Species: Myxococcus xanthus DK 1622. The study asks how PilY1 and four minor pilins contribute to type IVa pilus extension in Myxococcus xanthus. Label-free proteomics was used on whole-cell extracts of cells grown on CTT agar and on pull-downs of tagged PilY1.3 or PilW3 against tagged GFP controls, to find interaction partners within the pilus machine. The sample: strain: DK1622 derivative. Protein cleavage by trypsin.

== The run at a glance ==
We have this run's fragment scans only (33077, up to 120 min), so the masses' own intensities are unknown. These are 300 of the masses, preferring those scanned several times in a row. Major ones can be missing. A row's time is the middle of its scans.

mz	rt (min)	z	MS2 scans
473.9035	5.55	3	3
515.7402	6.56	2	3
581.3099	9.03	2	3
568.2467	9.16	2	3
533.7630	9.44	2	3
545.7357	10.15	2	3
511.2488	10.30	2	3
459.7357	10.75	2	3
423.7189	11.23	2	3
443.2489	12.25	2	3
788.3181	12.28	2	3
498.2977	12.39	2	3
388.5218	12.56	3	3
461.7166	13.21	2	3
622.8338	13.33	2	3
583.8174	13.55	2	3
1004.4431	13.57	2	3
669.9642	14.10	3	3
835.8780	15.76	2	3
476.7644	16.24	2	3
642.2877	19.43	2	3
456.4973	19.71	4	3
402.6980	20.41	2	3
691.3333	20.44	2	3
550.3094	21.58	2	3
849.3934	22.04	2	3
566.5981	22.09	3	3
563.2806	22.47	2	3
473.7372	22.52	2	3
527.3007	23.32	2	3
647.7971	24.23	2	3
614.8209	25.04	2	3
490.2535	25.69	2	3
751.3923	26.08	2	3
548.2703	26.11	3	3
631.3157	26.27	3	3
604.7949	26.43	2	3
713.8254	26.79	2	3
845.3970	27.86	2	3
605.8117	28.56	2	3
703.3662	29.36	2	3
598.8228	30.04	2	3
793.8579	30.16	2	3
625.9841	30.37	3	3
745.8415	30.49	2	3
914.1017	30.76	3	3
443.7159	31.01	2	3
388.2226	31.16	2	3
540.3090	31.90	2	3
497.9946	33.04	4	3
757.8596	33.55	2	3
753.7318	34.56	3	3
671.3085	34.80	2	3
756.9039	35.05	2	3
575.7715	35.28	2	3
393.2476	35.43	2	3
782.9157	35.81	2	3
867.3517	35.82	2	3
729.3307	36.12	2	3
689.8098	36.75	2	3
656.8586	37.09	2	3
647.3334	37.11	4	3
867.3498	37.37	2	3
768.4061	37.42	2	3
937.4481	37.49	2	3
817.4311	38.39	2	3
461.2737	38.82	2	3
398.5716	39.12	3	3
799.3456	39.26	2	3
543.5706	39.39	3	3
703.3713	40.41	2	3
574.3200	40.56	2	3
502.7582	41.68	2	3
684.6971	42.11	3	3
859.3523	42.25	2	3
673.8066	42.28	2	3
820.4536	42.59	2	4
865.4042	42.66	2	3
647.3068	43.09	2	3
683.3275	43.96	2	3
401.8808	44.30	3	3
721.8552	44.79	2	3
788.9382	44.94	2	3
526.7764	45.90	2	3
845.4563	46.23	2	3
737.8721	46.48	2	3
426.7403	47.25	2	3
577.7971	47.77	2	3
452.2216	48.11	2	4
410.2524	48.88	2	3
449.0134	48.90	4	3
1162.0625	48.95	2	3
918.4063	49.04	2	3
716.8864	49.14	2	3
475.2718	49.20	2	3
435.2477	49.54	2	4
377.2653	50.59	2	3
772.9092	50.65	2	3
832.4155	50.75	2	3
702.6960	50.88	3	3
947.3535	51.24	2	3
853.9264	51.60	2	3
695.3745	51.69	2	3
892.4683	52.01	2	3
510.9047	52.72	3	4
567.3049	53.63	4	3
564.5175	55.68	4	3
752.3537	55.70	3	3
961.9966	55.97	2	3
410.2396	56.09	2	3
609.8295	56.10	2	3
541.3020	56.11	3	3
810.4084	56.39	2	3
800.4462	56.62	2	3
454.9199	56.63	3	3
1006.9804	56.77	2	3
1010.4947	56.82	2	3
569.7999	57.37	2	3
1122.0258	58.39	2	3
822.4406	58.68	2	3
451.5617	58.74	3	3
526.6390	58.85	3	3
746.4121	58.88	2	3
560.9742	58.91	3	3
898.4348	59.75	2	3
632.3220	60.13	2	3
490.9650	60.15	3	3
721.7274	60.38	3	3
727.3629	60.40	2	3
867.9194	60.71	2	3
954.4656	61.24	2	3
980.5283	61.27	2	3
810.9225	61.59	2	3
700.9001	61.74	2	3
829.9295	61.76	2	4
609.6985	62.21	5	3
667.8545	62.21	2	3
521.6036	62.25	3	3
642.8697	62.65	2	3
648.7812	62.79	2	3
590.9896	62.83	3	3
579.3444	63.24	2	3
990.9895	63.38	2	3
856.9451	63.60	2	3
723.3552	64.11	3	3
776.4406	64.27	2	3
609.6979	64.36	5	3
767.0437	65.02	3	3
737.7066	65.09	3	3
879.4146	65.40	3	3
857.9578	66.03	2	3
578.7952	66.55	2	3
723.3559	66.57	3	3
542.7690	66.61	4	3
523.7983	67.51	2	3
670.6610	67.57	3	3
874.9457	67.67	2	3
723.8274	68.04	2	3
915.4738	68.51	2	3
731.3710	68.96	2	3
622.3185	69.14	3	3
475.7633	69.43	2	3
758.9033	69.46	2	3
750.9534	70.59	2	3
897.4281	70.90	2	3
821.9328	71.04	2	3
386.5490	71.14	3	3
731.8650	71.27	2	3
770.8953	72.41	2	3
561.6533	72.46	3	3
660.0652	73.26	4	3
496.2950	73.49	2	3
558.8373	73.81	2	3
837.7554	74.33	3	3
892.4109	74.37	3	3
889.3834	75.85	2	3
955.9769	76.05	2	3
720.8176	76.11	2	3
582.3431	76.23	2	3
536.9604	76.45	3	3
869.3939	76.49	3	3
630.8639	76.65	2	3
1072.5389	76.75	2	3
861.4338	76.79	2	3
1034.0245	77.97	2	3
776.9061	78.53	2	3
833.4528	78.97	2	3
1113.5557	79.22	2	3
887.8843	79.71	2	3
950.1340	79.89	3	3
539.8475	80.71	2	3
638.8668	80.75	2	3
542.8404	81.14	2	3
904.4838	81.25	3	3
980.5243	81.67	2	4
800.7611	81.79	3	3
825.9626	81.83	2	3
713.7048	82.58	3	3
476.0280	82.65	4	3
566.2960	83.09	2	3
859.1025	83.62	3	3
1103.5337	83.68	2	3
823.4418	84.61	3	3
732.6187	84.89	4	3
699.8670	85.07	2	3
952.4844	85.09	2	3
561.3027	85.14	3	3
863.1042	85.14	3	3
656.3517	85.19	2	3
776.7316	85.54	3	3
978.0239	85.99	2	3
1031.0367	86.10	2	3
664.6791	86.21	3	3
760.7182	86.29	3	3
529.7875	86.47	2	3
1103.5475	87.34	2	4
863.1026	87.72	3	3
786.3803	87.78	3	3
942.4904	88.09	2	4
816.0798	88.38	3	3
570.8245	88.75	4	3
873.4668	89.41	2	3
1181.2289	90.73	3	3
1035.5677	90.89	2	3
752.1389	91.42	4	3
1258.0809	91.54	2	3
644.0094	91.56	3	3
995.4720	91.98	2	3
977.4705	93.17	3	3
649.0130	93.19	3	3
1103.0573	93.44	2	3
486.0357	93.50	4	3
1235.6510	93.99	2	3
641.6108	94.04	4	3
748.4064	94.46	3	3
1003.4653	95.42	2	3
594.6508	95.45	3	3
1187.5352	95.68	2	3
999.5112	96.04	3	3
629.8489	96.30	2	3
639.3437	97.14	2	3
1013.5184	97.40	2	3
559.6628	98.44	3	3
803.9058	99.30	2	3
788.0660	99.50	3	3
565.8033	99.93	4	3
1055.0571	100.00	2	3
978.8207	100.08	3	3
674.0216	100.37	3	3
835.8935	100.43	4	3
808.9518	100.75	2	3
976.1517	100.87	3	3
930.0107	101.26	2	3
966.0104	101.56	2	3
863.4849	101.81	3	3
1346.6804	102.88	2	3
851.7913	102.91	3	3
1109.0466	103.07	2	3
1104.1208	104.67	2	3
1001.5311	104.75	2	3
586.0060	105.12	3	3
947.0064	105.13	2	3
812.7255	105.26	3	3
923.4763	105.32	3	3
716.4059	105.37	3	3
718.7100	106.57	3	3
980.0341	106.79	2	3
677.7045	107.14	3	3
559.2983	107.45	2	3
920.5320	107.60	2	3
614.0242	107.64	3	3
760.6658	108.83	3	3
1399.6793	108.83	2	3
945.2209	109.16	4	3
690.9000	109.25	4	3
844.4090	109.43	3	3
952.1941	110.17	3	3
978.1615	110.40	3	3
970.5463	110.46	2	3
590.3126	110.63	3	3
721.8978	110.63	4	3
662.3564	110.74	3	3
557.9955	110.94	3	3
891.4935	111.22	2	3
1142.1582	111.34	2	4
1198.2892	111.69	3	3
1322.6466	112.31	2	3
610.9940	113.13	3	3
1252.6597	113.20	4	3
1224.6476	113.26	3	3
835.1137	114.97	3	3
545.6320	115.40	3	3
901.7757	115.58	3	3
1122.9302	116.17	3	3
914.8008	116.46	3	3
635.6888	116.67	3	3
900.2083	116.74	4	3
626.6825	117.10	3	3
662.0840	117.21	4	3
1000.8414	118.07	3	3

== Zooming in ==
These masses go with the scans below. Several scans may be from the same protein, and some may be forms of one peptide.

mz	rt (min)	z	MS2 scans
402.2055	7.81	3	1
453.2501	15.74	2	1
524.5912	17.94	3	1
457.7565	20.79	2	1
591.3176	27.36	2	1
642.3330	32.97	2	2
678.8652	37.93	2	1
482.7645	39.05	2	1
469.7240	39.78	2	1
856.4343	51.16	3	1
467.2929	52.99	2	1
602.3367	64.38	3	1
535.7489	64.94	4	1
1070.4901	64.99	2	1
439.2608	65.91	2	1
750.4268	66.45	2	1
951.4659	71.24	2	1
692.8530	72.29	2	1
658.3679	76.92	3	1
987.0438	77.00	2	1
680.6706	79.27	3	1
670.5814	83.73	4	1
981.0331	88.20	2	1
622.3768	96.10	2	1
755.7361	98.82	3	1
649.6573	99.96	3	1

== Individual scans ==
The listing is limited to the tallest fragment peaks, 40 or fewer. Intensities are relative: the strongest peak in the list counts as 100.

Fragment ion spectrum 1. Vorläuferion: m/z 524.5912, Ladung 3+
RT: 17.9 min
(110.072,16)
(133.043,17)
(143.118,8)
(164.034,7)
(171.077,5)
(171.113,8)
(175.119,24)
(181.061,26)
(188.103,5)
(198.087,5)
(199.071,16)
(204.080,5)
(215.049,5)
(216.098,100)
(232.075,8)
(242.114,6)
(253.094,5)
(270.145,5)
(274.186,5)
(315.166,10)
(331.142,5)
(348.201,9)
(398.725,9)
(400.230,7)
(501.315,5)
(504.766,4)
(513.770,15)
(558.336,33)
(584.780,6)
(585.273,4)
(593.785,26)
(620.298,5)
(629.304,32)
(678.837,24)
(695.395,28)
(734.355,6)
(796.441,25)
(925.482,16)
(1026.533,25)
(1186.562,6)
Interpretation: SQVAC(cam)TETHGNLVR (99%)
Source protein: Lipoprotein (MXAN_6658, Q1CXU8)
Identified fragments: [(175.119, "y1"), (274.186, "y2"), (501.315, "y4"), (558.336, "y5"), (695.395, "y6"), (348.201, "y6^2"), (796.441, "y7"), (398.725, "y7^2"), (925.482, "y8"), (1026.533, "y9"), (513.770, "y9^2"), (1186.562, "y10"), (593.785, "y10^2"), (629.304, "y11^2"), (678.837, "y12^2"), (216.098, "b2"), (315.166, "b3"), (504.766, "y9-18^2"), (584.780, "y10-18^2"), (585.273, "y10-17^2"), (620.298, "y11-18^2"), (734.355, "y13-17^2"), (198.087, "b2-18"), (199.071, "b2-17"), (188.103, "a2"), (143.118, "int(VA-28)"), (171.113, "int(VA)"), (204.080, "int(AC(cam)-28)"), (232.075, "int(AC(cam))"), (331.142, "int(VAC(cam))"), (110.072, "immonium H"), (133.043, "immonium C(cam)")]

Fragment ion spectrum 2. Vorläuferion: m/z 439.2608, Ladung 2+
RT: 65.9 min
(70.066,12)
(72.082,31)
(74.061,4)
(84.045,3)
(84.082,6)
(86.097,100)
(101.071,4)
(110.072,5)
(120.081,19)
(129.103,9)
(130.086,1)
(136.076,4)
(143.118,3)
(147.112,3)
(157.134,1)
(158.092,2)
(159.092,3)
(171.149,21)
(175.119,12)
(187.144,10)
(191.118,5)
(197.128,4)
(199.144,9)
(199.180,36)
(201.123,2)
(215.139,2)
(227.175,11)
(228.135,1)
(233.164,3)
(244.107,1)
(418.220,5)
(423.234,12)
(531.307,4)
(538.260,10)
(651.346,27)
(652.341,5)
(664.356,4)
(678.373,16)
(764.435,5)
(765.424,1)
Interpretation: LLLDFTR (99%)
Source protein: histidine kinase (todK, Q1CX03)
Identified fragments: [(175.119, "y1"), (423.234, "y3"), (538.260, "y4"), (651.346, "y5"), (764.435, "y6"), (227.175, "b2"), (158.092, "y1-17"), (199.180, "a2"), (74.061, "immonium T"), (86.097, "immonium L/I"), (120.081, "immonium F")]

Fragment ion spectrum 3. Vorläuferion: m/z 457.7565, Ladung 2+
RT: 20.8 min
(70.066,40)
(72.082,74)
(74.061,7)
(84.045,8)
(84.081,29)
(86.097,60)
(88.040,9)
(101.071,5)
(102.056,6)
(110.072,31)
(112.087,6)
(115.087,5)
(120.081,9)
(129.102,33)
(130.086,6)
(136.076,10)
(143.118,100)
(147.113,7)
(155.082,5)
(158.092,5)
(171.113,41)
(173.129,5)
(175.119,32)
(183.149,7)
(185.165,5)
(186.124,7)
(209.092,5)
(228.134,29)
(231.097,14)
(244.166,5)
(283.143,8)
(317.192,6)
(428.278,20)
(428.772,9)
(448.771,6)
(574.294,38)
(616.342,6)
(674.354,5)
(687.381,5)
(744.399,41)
Interpretation: AVGLGAEAAR (99%)
Source protein: ABC transporter, permease protein (MXAN_5713, Q1D0H2)
Identified fragments: [(175.119, "y1"), (317.192, "y3"), (574.294, "y6"), (687.381, "y7"), (744.399, "y8"), (171.113, "b2"), (228.134, "b3"), (158.092, "y1-17"), (143.118, "a2"), (72.082, "immonium V"), (84.045, "immonium E-18"), (86.097, "immonium L/I"), (102.056, "immonium E"), (112.087, "immonium R-17")]

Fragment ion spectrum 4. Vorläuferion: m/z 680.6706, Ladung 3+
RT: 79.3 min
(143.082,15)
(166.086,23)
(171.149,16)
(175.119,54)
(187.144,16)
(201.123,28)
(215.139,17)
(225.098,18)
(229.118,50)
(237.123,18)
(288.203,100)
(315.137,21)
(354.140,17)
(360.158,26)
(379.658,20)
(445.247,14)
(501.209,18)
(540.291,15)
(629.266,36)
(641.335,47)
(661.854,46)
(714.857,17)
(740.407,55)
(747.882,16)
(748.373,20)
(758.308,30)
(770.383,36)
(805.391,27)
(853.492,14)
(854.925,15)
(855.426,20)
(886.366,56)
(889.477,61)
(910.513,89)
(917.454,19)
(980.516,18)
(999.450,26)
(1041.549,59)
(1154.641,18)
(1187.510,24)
Interpretation: HSEFQEQLMGIVTHDIR (99%)
Source protein: histidine kinase (todK, Q1CX03)
Identified fragments: [(175.119, "y1"), (288.203, "y2"), (540.291, "y4"), (641.335, "y5"), (740.407, "y6"), (853.492, "y7"), (910.513, "y8"), (1041.549, "y9"), (1154.641, "y10"), (225.098, "b2"), (354.140, "b3"), (501.209, "b4"), (629.266, "b5"), (315.137, "b5^2"), (758.308, "b6"), (379.658, "b6^2"), (886.366, "b7"), (999.450, "b8"), (1187.510, "b10"), (201.123, "int(VT)"), (229.118, "int(DI)")]

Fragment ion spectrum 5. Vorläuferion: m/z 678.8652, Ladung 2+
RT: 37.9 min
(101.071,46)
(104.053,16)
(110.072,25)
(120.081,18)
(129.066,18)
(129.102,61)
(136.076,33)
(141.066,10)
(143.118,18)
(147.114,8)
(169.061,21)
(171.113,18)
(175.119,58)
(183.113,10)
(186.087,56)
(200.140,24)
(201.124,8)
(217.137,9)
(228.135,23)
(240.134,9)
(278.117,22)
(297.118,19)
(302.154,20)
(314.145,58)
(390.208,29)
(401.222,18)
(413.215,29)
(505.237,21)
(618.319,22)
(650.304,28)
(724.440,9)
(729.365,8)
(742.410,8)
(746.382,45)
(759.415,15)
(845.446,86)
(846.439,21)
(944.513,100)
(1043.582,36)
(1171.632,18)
Interpretation: GQQVVVQLDTNR (99%)
Source protein: Peptidase C39 domain-containing protein (MXAN_0115, Q1DG25)
Identified fragments: [(175.119, "y1"), (390.208, "y3"), (505.237, "y4"), (618.319, "y5"), (746.382, "y6"), (845.446, "y7"), (944.513, "y8"), (1043.582, "y9"), (1171.632, "y10"), (186.087, "b2"), (314.145, "b3"), (413.215, "b4"), (169.061, "b2-17"), (297.118, "b3-17"), (200.140, "int(QV-28)"), (228.135, "int(QV)"), (101.071, "immonium Q")]

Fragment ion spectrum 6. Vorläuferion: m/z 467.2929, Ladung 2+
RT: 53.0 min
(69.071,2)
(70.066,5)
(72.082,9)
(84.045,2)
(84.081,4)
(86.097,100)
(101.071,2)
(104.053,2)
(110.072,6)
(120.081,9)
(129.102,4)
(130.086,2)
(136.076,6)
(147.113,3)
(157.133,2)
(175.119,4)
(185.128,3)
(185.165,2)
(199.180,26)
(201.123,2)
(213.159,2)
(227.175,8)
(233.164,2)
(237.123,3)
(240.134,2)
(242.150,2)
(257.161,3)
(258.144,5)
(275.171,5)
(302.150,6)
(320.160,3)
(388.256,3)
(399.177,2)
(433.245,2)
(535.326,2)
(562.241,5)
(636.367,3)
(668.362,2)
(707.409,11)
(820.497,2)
Interpretation: LLATFIQK (99%)
Source protein: Ribonucleoside-diphosphate reductase (MXAN_5057, Q1D2B1)
Identified fragments: [(147.113, "y1"), (275.171, "y2"), (388.256, "y3"), (535.326, "y4"), (636.367, "y5"), (707.409, "y6"), (820.497, "y7"), (227.175, "b2"), (129.102, "y1-18"), (130.086, "y1-17"), (257.161, "y2-18"), (258.144, "y2-17"), (199.180, "a2"), (157.133, "int(LA-28)"), (185.128, "int(LA)"), (242.150, "int(IQ)"), (302.150, "int(ATF-18)"), (320.160, "int(ATF)"), (433.245, "int(LATF)"), (84.045, "immonium Q-17"), (84.081, "immonium K-17"), (86.097, "immonium L/I"), (101.071, "immonium Q"), (120.081, "immonium F")]

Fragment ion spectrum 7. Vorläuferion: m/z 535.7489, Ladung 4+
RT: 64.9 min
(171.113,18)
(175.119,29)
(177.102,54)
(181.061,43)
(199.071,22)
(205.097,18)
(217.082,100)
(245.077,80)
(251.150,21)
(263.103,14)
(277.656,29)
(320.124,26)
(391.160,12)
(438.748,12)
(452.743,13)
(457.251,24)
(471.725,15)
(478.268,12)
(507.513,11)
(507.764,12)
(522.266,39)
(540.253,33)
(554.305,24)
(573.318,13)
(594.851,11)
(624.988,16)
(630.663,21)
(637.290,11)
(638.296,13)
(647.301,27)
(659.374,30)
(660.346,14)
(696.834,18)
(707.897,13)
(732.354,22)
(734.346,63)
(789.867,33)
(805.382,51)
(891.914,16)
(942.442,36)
Interpretation: DELGFDAVVDHHAPDFAER (99%)
Source protein: Oxidoreductase, zinc-binding dehydrogenase family (MXAN_3170, Q1D7K0)
Identified fragments: [(175.119, "y1"), (522.266, "y4"), (637.290, "y5"), (734.346, "y6"), (805.382, "y7"), (942.442, "y8"), (471.725, "y8^2"), (540.253, "y9^2"), (647.301, "y11^2"), (696.834, "y12^2"), (732.354, "y13^2"), (789.867, "y14^2"), (891.914, "y16^2"), (245.077, "b2"), (638.296, "y11-18^2"), (217.082, "a2"), (171.113, "int(LG)"), (177.102, "int(GF-28)"), (205.097, "int(GF)"), (263.103, "int(FD)"), (320.124, "int(GFD)"), (391.160, "int(GFDA)")]

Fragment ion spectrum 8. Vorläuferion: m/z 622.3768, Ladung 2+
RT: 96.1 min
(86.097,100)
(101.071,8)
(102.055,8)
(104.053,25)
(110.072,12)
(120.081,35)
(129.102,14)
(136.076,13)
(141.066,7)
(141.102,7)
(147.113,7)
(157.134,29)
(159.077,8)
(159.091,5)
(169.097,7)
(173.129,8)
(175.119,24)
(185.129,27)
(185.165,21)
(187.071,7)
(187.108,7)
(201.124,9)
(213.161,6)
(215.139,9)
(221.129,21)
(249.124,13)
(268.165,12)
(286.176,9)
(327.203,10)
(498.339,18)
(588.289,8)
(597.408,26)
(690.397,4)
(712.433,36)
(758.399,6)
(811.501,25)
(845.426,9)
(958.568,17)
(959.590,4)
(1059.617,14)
Interpretation: ALTFVDVPLLR (99%)
Source protein: CHAT domain-containing protein (MXAN_7288, Q1CW22)
Identified fragments: [(175.119, "y1"), (498.339, "y4"), (597.408, "y5"), (712.433, "y6"), (811.501, "y7"), (958.568, "y8"), (1059.617, "y9"), (185.129, "b2"), (286.176, "b3"), (268.165, "b3-18"), (157.134, "a2"), (215.139, "int(LT)"), (221.129, "int(TF-28)"), (249.124, "int(TF)"), (86.097, "immonium L/I"), (120.081, "immonium F")]

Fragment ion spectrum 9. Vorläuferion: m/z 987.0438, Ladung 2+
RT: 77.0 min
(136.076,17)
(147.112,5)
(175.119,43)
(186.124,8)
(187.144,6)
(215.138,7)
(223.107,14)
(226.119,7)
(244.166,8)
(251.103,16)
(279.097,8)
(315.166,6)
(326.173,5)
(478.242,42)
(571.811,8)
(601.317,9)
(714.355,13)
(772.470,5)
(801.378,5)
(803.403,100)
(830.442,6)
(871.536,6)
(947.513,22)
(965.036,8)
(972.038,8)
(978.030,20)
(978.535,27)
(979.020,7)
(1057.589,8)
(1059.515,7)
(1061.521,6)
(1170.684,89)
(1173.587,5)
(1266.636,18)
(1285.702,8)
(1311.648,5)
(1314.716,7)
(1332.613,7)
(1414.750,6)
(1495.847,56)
Interpretation: SYARPLDLGEVIVGGTVAR (99%)
Source protein: Oxidoreductase, zinc-binding dehydrogenase family (MXAN_3170, Q1D7K0)
Identified fragments: [(175.119, "y1"), (772.470, "y8"), (871.536, "y9"), (1057.589, "y11"), (1170.684, "y12"), (1285.702, "y13"), (1495.847, "y15"), (251.103, "b2"), (478.242, "b4"), (803.403, "b7"), (601.317, "b11^2"), (1314.716, "b12"), (223.107, "a2"), (978.030, "prec-18^2"), (978.535, "prec-17^2"), (315.166, "int(VGGT)"), (326.173, "int(PLD)"), (136.076, "immonium Y")]

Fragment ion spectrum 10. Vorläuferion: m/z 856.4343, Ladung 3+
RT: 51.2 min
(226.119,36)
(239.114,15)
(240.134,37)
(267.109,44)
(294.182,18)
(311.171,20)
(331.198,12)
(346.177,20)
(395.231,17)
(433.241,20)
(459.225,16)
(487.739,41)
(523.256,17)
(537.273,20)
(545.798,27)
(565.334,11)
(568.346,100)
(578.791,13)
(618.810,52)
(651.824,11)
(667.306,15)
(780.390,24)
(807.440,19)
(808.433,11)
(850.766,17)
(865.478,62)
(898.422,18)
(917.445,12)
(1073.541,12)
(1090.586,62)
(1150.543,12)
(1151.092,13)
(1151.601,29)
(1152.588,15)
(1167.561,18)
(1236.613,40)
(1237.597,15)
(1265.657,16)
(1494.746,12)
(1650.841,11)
Interpretation: HEGTLELHGVTQNSGTVNQGLTFK (99%)
Source protein: Lipoprotein (MXAN_6658, Q1CXU8)
Identified fragments: [(294.182, "y2"), (395.231, "y3"), (565.334, "y5"), (807.440, "y7"), (1151.601, "y11"), (1265.657, "y12"), (1494.746, "y14"), (1650.841, "y16"), (1151.092, "y22^2"), (267.109, "b2"), (667.306, "b6"), (780.390, "b7"), (917.445, "b8"), (459.225, "b8^2"), (487.739, "b9^2"), (1073.541, "b10"), (537.273, "b10^2"), (651.824, "b12^2"), (578.791, "b11-18^2"), (239.114, "a2"), (850.766, "prec-17^3")]

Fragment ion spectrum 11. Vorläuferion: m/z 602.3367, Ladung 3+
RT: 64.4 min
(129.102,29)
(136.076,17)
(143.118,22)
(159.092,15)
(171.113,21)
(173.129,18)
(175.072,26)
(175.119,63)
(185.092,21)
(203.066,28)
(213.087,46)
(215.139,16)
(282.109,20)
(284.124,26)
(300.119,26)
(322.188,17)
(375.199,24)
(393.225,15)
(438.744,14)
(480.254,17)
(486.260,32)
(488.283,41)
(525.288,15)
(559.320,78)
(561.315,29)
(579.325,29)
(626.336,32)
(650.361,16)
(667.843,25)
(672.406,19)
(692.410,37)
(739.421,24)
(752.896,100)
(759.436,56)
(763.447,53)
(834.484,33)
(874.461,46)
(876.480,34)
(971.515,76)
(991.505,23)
Interpretation: ALHASVLAAPDSLALAER (99%)
Source protein: Zinc finger/thioredoxin putative domain-containing protein (MXAN_3468, Q1D6Q8)
Identified fragments: [(175.119, "y1"), (375.199, "y3"), (488.283, "y4"), (559.320, "y5"), (672.406, "y6"), (759.436, "y7"), (874.461, "y8"), (971.515, "y9"), (486.260, "y9^2"), (322.188, "b3"), (393.225, "b4"), (480.254, "b5"), (579.325, "b6"), (692.410, "b7"), (763.447, "b8"), (834.484, "b9"), (561.315, "b6-18"), (650.361, "b14-18^2"), (175.072, "int(DS-28)"), (185.092, "int(PD-28)"), (203.066, "int(DS)"), (213.087, "int(PD)"), (282.109, "int(PDS-18)"), (284.124, "int(APD)"), (300.119, "int(PDS)")]

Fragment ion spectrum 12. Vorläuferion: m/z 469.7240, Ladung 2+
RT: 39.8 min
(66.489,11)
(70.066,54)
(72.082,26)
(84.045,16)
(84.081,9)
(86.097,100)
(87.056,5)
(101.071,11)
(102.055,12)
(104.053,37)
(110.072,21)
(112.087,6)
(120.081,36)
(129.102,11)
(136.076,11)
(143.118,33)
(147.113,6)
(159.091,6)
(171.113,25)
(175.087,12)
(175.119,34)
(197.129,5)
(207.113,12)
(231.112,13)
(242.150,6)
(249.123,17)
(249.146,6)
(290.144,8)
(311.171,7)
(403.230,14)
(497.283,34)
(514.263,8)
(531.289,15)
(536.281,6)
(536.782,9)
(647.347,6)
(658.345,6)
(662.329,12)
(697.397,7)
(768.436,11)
Interpretation: EFMQLDR (99%)
Source protein: Serine/threonine protein kinase (MXAN_6669, Q1CXT7)
Identified fragments: [(175.119, "y1"), (290.144, "y2"), (403.230, "y3"), (531.289, "y4"), (662.329, "y5"), (514.263, "y4-17"), (102.055, "a1"), (249.123, "a2"), (84.045, "immonium E-18"), (86.097, "immonium L/I"), (101.071, "immonium Q"), (104.053, "immonium M"), (112.087, "immonium R-17"), (120.081, "immonium F")]
Apparently also in the isolation window: GIASLPGAPR (2+, m/z 469.77): b2 171.113, b3 242.150, y5 497.283, y7 697.397, y8 768.436

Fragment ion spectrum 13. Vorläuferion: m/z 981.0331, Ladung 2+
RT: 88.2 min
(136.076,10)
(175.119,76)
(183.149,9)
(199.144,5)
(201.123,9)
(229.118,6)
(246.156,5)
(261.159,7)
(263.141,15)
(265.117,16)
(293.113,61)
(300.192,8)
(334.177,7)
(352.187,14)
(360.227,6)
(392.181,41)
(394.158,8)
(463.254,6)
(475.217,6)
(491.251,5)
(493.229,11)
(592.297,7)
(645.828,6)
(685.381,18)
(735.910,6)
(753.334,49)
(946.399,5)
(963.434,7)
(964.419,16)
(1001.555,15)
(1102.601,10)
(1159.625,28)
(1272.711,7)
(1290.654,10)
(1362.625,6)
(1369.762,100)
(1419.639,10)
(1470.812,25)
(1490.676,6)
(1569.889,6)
Interpretation: YEVVTPLGTGGMAQVLVAR (99%)
Source protein: Serine/threonine protein kinase (MXAN_6669, Q1CXT7)
Identified fragments: [(175.119, "y1"), (246.156, "y2"), (1001.555, "y10"), (1102.601, "y11"), (1159.625, "y12"), (1272.711, "y13"), (1369.762, "y14"), (685.381, "y14^2"), (1470.812, "y15"), (735.910, "y15^2"), (1569.889, "y16"), (293.113, "b2"), (392.181, "b3"), (491.251, "b4"), (592.297, "b5"), (265.117, "a2"), (463.254, "a4"), (199.144, "int(VV)"), (201.123, "int(VT)"), (229.118, "int(EV)"), (300.192, "int(VVT)"), (136.076, "immonium Y")]
Apparently also in the isolation window: LFVIAGPDSIESEDMALR (2+, m/z 982.00): b2 261.159, b3 360.227, y12 1362.625, y13 1419.639, y14 1490.676

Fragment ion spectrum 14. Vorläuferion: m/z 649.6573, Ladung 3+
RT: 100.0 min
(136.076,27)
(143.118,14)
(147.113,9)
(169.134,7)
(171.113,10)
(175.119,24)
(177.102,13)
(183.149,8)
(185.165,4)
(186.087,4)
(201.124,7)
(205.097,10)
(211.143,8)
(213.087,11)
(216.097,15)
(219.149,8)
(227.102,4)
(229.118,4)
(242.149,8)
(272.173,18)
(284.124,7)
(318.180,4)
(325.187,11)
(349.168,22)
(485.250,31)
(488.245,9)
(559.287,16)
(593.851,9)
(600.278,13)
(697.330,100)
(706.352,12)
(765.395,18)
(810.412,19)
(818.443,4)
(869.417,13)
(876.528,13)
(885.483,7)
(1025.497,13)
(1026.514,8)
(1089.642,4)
Interpretation: GFIQTEFVSQLPDFYR (99%)
Source protein: Oxidoreductase, zinc-binding dehydrogenase family (MXAN_3170, Q1D7K0)
Identified fragments: [(175.119, "y1"), (485.250, "y3"), (600.278, "y4"), (697.330, "y5"), (349.168, "y5^2"), (810.412, "y6"), (1025.497, "y8"), (205.097, "b2"), (318.180, "b3"), (177.102, "a2"), (183.149, "int(LP-28)"), (211.143, "int(LP)"), (213.087, "int(PD)"), (216.097, "int(SQ)"), (242.149, "int(IQ)"), (136.076, "immonium Y")]

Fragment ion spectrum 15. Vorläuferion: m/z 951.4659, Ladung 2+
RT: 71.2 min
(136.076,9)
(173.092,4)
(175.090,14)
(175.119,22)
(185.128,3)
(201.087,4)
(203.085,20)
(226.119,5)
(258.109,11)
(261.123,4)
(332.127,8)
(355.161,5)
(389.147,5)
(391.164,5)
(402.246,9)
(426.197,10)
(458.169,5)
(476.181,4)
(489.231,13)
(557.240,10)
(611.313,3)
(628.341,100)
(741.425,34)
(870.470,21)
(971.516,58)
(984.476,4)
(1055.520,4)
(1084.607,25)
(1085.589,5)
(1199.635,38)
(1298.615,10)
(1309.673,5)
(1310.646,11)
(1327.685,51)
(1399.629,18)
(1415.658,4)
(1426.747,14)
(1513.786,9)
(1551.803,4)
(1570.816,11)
Interpretation: MAEGSVQDITELPENLR (99%)
Source protein: Ribonucleoside-diphosphate reductase (MXAN_5057, Q1D2B1)
Identified fragments: [(175.119, "y1"), (402.246, "y3"), (628.341, "y5"), (741.425, "y6"), (870.470, "y7"), (971.516, "y8"), (1084.607, "y9"), (1199.635, "y10"), (1327.685, "y11"), (1426.747, "y12"), (1513.786, "y13"), (1570.816, "y14"), (203.085, "b2"), (332.127, "b3"), (389.147, "b4"), (476.181, "b5"), (611.313, "y5-17"), (1309.673, "y11-18"), (458.169, "b5-18"), (557.240, "b6-18"), (175.090, "a2"), (173.092, "int(AE-28)"), (201.087, "int(AE)"), (258.109, "int(AEG)")]

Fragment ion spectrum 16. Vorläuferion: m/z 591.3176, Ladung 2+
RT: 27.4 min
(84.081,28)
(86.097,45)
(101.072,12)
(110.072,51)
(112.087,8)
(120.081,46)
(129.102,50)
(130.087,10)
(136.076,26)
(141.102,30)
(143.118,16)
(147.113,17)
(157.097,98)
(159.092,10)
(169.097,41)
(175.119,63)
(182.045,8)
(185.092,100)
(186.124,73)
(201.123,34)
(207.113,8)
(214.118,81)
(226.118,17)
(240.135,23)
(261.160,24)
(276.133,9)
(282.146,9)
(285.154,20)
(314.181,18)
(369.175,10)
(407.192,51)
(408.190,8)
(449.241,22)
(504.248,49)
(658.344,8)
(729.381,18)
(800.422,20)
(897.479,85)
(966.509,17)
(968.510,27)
Interpretation: NVAPAASAEVPR (99%)
Source protein: ABC transporter, permease protein (MXAN_5713, Q1D0H2)
Identified fragments: [(175.119, "y1"), (658.344, "y6"), (729.381, "y7"), (800.422, "y8"), (897.479, "y9"), (449.241, "y9^2"), (968.510, "y10"), (214.118, "b2"), (285.154, "b3"), (186.124, "a2"), (240.135, "int(APA)"), (112.087, "immonium R-17")]

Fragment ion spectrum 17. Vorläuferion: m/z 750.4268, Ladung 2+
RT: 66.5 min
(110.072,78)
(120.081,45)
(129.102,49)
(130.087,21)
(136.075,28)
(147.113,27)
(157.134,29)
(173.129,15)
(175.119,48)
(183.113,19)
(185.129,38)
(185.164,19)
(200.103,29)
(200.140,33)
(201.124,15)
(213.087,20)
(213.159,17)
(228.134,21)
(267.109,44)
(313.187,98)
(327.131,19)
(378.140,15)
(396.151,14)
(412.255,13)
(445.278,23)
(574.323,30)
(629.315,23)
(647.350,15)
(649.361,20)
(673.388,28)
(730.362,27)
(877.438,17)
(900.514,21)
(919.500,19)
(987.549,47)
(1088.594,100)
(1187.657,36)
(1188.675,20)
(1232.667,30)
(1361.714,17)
Interpretation: LAQVTSNLVENALK (99%)
Source protein: histidine kinase (todK, Q1CX03)
Identified fragments: [(147.113, "y1"), (445.278, "y4"), (574.323, "y5"), (673.388, "y6"), (900.514, "y8"), (987.549, "y9"), (1088.594, "y10"), (1187.657, "y11"), (185.129, "b2"), (313.187, "b3"), (412.255, "b4"), (129.102, "y1-18"), (130.087, "y1-17"), (649.361, "y12-18^2"), (157.134, "a2"), (173.129, "int(VT-28)"), (183.113, "int(VT-18)"), (185.164, "int(LV-28)"), (200.103, "int(AQ)"), (200.140, "int(QV-28)"), (201.124, "int(VT)"), (213.159, "int(LV)"), (228.134, "int(QV)")]
Apparently also in the isolation window: HEEAIQFLEGAVR (2+, m/z 749.88): y1 175.119, b2 267.109, b3 396.151, y8 919.500, y11 1232.667, y12 1361.714

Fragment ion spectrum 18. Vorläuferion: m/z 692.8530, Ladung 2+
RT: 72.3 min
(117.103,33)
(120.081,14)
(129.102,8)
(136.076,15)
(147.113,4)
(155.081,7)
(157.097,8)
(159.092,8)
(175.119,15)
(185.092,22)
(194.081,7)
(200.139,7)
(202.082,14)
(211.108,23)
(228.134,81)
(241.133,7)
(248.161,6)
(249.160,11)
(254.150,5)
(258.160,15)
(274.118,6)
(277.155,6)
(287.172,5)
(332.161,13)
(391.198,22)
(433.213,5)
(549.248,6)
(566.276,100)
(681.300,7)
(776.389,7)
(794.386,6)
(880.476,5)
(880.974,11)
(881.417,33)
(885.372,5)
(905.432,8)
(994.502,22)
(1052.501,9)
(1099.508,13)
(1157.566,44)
Interpretation: VQYLSLDPYMR (99%)
Source protein: Oxidoreductase, zinc-binding dehydrogenase family (MXAN_3170, Q1D7K0)
Identified fragments: [(175.119, "y1"), (566.276, "y4"), (681.300, "y5"), (794.386, "y6"), (881.417, "y7"), (994.502, "y8"), (1157.566, "y9"), (228.134, "b2"), (391.198, "b3"), (549.248, "y4-17"), (211.108, "b2-17"), (200.139, "a2"), (249.160, "int(YL-28)"), (277.155, "int(YL)"), (136.076, "immonium Y")]

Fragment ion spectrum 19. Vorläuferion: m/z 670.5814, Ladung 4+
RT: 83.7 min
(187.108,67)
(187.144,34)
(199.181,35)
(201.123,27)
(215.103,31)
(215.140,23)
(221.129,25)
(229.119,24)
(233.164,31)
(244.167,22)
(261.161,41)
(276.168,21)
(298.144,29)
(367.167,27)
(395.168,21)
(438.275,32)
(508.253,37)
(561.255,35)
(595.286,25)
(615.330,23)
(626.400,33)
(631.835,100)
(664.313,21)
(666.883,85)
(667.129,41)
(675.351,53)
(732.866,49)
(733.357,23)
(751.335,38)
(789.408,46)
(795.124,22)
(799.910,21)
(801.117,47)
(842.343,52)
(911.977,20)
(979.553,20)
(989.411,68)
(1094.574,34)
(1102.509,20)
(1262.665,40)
Interpretation: HEQLSSC(cam)FLLDSPADELDAIYKK (99%)
Source protein: Ribonucleoside-diphosphate reductase (MXAN_5057, Q1D2B1)
Identified fragments: [(438.275, "y3"), (979.553, "y8"), (1094.574, "y9"), (1262.665, "y11"), (631.835, "y11^2"), (675.351, "y12^2"), (732.866, "y13^2"), (789.408, "y14^2"), (395.168, "b3"), (508.253, "b4"), (595.286, "b5"), (298.144, "b5^2"), (842.343, "b7"), (989.411, "b8"), (1102.509, "b9"), (664.313, "b6-18"), (201.123, "int(LS)"), (229.119, "int(LD)"), (233.164, "int(FL-28)"), (261.161, "int(FL)")]

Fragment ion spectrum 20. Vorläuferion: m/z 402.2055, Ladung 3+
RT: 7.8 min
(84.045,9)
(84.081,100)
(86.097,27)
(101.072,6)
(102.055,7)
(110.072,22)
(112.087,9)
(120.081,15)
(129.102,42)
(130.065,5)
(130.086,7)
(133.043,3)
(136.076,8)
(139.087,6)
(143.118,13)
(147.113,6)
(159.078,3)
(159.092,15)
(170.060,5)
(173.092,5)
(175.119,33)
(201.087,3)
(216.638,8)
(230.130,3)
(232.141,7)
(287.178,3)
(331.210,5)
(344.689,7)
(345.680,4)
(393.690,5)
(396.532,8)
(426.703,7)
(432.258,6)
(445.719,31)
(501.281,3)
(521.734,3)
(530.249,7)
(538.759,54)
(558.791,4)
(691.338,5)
Interpretation: KWAEEETRR (99%)
Source protein: histidine kinase (todK, Q1CX03)
Identified fragments: [(175.119, "y1"), (216.638, "y3^2"), (345.680, "y5^2"), (445.719, "y7^2"), (538.759, "y8^2"), (530.249, "y8-17^2"), (396.532, "prec-17^3"), (84.045, "immonium E-18"), (84.081, "immonium K-17"), (102.055, "immonium E"), (112.087, "immonium R-17"), (159.092, "immonium W")]

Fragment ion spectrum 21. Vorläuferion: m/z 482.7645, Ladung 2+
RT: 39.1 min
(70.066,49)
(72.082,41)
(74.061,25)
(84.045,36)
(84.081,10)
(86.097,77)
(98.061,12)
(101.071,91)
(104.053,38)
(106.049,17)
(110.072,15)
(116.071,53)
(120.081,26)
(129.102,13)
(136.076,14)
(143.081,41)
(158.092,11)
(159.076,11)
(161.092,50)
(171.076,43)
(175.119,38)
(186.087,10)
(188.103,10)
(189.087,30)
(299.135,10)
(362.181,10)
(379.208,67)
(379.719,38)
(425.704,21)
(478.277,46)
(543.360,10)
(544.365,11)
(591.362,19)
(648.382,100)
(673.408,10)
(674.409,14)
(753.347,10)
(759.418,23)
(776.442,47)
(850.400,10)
Interpretation: STQGLVGFR (99%)
Source protein: Lipoprotein (MXAN_6658, Q1CXU8)
Identified fragments: [(175.119, "y1"), (379.208, "y3"), (478.277, "y4"), (591.362, "y5"), (648.382, "y6"), (776.442, "y7"), (189.087, "b2"), (158.092, "y1-17"), (362.181, "y3-17"), (759.418, "y7-17"), (171.076, "b2-18"), (299.135, "b3-18"), (161.092, "a2"), (186.087, "int(QG)"), (72.082, "immonium V"), (74.061, "immonium T"), (84.045, "immonium Q-17"), (86.097, "immonium L/I"), (101.071, "immonium Q"), (120.081, "immonium F")]

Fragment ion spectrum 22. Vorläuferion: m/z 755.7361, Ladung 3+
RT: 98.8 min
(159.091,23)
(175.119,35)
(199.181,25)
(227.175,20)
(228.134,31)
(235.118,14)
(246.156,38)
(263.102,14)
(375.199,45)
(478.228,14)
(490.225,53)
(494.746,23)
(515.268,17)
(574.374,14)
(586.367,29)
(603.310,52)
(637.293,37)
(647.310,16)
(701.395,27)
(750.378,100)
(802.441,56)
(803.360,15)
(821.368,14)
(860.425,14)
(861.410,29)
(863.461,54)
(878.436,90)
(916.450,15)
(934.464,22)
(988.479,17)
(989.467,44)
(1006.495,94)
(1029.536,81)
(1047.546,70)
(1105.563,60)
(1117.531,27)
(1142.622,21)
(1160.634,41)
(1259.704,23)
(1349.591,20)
Interpretation: ILPHLSSDPSIVQQFLDEAR (99%)
Source protein: Serine/threonine protein kinase (MXAN_6669, Q1CXT7)
Identified fragments: [(175.119, "y1"), (246.156, "y2"), (375.199, "y3"), (490.225, "y4"), (603.310, "y5"), (750.378, "y6"), (878.436, "y7"), (1006.495, "y8"), (1105.563, "y9"), (227.175, "b2"), (574.374, "b5"), (863.461, "b8"), (1047.546, "b10"), (1160.634, "b11"), (1259.704, "b12"), (860.425, "y7-18"), (861.410, "y7-17"), (988.479, "y8-18"), (989.467, "y8-17"), (494.746, "y8-18^2"), (1029.536, "b10-18"), (515.268, "b10-18^2"), (1142.622, "b11-18"), (199.181, "a2"), (228.134, "int(VQ)"), (235.118, "int(PH)"), (637.293, "int(PHLSSD)")]

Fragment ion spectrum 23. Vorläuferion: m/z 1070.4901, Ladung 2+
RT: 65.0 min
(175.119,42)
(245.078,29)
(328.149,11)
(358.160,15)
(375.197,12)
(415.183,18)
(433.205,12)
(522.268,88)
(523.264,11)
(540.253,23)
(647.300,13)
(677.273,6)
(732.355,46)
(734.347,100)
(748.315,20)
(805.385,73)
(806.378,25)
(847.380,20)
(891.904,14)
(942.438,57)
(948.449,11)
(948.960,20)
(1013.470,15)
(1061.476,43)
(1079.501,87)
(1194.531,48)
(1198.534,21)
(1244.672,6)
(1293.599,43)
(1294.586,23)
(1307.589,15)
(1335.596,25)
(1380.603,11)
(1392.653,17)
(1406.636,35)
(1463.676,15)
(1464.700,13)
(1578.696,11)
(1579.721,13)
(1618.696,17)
The same neutral mass as scan 7, at another charge and at about the same time. Shared peaks include that scan's y4, y6, y7, y8, y9^2, y11^2, y13^2 and y16^2.
Interpretation: DELGFDAVVDHHAPDFAER (99%)
Source protein: Oxidoreductase, zinc-binding dehydrogenase family (MXAN_3170, Q1D7K0)
Identified fragments: [(175.119, "y1"), (375.197, "y3"), (522.268, "y4"), (734.347, "y6"), (805.385, "y7"), (942.438, "y8"), (1079.501, "y9"), (540.253, "y9^2"), (1194.531, "y10"), (1293.599, "y11"), (647.300, "y11^2"), (1392.653, "y12"), (1463.676, "y13"), (732.355, "y13^2"), (891.904, "y16^2"), (948.449, "y17^2"), (245.078, "b2"), (358.160, "b3"), (415.183, "b4"), (677.273, "b6"), (748.315, "b7"), (847.380, "b8"), (1061.476, "b10"), (1198.534, "b11"), (1335.596, "b12"), (1406.636, "b13"), (1618.696, "b15"), (433.205, "int(LGFD)")]

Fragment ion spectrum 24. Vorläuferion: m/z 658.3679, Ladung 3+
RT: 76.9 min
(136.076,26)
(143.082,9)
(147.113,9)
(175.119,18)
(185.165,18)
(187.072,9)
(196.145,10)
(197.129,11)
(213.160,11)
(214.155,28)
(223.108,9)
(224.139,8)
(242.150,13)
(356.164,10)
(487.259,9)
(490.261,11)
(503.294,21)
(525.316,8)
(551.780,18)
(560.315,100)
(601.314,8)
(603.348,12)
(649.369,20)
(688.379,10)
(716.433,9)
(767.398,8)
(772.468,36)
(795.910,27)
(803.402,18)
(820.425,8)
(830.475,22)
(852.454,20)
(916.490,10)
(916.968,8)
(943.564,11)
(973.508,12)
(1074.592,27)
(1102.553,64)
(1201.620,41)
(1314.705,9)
Same neutral mass as scan 9, at another charge and at about the same time. The peaks in common include scan 9's b7, b11^2, b12, y1 and y8.
Interpretation: SYARPLDLGEVIVGGTVAR (99%)
Source protein: Oxidoreductase, zinc-binding dehydrogenase family (MXAN_3170, Q1D7K0)
Identified fragments: [(175.119, "y1"), (503.294, "y5"), (560.315, "y6"), (772.468, "y8"), (688.379, "b6"), (803.402, "b7"), (916.490, "b8"), (973.508, "b9"), (487.259, "b9^2"), (1102.553, "b10"), (551.780, "b10^2"), (1201.620, "b11"), (601.314, "b11^2"), (1314.705, "b12"), (223.108, "a2"), (185.165, "int(VI-28)"), (187.072, "int(GE)"), (213.160, "int(VI)"), (136.076, "immonium Y")]

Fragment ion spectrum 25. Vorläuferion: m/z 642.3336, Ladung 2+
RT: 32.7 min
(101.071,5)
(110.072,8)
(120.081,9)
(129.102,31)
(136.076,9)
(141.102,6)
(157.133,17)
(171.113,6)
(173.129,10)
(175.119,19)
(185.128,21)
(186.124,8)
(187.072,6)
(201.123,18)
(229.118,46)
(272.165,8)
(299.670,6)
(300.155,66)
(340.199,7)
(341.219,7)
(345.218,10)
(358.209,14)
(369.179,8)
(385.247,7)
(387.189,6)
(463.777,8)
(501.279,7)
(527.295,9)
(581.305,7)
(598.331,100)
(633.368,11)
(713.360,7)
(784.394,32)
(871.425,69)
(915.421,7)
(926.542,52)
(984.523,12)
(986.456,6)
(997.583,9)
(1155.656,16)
Interpretation: LDALSGEPPAASR (99%)
Source protein: Serine/threonine protein kinase (MXAN_6669, Q1CXT7)
Identified fragments: [(175.119, "y1"), (501.279, "y5"), (598.331, "y6"), (299.670, "y6^2"), (784.394, "y8"), (871.425, "y9"), (229.118, "b2"), (300.155, "b3"), (581.305, "y6-17"), (201.123, "a2"), (157.133, "int(AL-28)"), (185.128, "int(AL)"), (187.072, "int(DA)"), (387.189, "int(DALS)")]

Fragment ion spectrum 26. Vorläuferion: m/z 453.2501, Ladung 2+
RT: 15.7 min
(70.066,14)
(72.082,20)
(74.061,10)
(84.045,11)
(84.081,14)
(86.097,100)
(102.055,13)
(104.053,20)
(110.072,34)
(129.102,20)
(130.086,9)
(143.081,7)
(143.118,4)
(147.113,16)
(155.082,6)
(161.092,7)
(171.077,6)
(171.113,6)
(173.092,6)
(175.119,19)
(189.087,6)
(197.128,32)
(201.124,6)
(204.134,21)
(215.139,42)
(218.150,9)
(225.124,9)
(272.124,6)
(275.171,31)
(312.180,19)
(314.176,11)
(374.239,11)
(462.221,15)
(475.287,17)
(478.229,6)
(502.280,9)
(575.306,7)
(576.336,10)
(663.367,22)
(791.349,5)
Interpretation: ELSTTVAGK (99%)
Source protein: Lipoprotein (MXAN_6658, Q1CXU8)
Identified fragments: [(147.113, "y1"), (204.134, "y2"), (275.171, "y3"), (374.239, "y4"), (475.287, "y5"), (576.336, "y6"), (663.367, "y7"), (129.102, "y1-18"), (130.086, "y1-17"), (225.124, "b2-18"), (102.055, "a1"), (215.139, "a2"), (143.118, "int(VA-28)"), (161.092, "int(ST-28)"), (171.077, "int(ST-18)"), (171.113, "int(VA)"), (189.087, "int(ST)"), (201.124, "int(LS)"), (72.082, "immonium V"), (74.061, "immonium T"), (84.045, "immonium E-18"), (84.081, "immonium K-17"), (86.097, "immonium L/I")]

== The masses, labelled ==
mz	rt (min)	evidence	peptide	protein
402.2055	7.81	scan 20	KWAEEETRR	todK
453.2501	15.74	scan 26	ELSTTVAGK	Lipoprotein (Q1CXU8)
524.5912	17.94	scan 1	SQVAC(cam)TETHGNLVR	Lipoprotein (Q1CXU8)
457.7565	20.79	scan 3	AVGLGAEAAR	ABC transporter, permease protein (Q1D0H2)
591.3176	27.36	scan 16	NVAPAASAEVPR	ABC transporter, permease protein (Q1D0H2)
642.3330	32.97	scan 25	LDALSGEPPAASR	Serine/threonine protein kinase (Q1CXT7)
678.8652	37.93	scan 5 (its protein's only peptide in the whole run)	GQQVVVQLDTNR	Peptidase C39 domain-containing protein (Q1DG25) (rests on one peptide)
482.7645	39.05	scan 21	STQGLVGFR	Lipoprotein (Q1CXU8)
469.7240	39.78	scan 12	EFMQLDR	Serine/threonine protein kinase (Q1CXT7)
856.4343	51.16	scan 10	HEGTLELHGVTQNSGTVNQGLTFK	Lipoprotein (Q1CXU8)
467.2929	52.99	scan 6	LLATFIQK	Ribonucleoside-diphosphate reductase (Q1D2B1)
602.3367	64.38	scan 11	ALHASVLAAPDSLALAER	Zinc finger/thioredoxin putative domain-containing protein (Q1D6Q8)
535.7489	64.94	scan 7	DELGFDAVVDHHAPDFAER	Oxidoreductase, zinc-binding dehydrogenase family (Q1D7K0)
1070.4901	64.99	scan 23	DELGFDAVVDHHAPDFAER	Oxidoreductase, zinc-binding dehydrogenase family (Q1D7K0)
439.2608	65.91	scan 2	LLLDFTR	todK
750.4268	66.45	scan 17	LAQVTSNLVENALK	todK
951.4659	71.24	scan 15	MAEGSVQDITELPENLR	Ribonucleoside-diphosphate reductase (Q1D2B1)
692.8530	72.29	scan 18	VQYLSLDPYMR	Oxidoreductase, zinc-binding dehydrogenase family (Q1D7K0)
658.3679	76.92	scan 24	SYARPLDLGEVIVGGTVAR	Oxidoreductase, zinc-binding dehydrogenase family (Q1D7K0)
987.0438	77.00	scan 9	SYARPLDLGEVIVGGTVAR	Oxidoreductase, zinc-binding dehydrogenase family (Q1D7K0)
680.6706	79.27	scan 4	HSEFQEQLMGIVTHDIR	todK
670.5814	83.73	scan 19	HEQLSSC(cam)FLLDSPADELDAIYKK	Ribonucleoside-diphosphate reductase (Q1D2B1)
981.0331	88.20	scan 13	YEVVTPLGTGGMAQVLVAR	Serine/threonine protein kinase (Q1CXT7)
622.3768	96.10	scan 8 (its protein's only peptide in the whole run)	ALTFVDVPLLR	CHAT domain-containing protein (Q1CW22) (rests on one peptide)
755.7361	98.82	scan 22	ILPHLSSDPSIVQQFLDEAR	Serine/threonine protein kinase (Q1CXT7)
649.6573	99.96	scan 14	GFIQTEFVSQLPDFYR	Oxidoreductase, zinc-binding dehydrogenase family (Q1D7K0)

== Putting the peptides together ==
- Scans 1, 10, 21 and 26: 4 peptides of Lipoprotein (MXAN_6658, Q1CXU8). These scans cover residues 51-59 and 461-507 of its 687 residues.
- Scans 2, 4, 17 and 20: 4 peptides of histidine kinase (todK, Q1CX03). These scans cover residues 253-278, 320-326 and 379-392 of its 501 residues.
- Scans 3 and 16: 2 peptides of ABC transporter, permease protein (MXAN_5713, Q1D0H2). These scans cover residues 236-245 and 359-370 of its 371 residues.
- Scans 6, 15 and 19: 3 peptides of Ribonucleoside-diphosphate reductase (MXAN_5057, Q1D2B1). These scans cover residues 79-86, 207-229 and 656-672 of its 785 residues.
- Scans 7, 9, 14, 18, 23 and 24: 4 peptides of Oxidoreductase, zinc-binding dehydrogenase family (MXAN_3170, Q1D7K0). These scans cover residues 49-59, 67-85, 196-214 and 285-300 of its 348 residues.
- Scans 12, 13, 22 and 25: 4 peptides of Serine/threonine protein kinase (MXAN_6669, Q1CXT7). These scans cover residues 17-29, 35-53, 69-88 and 326-332 of its 356 residues.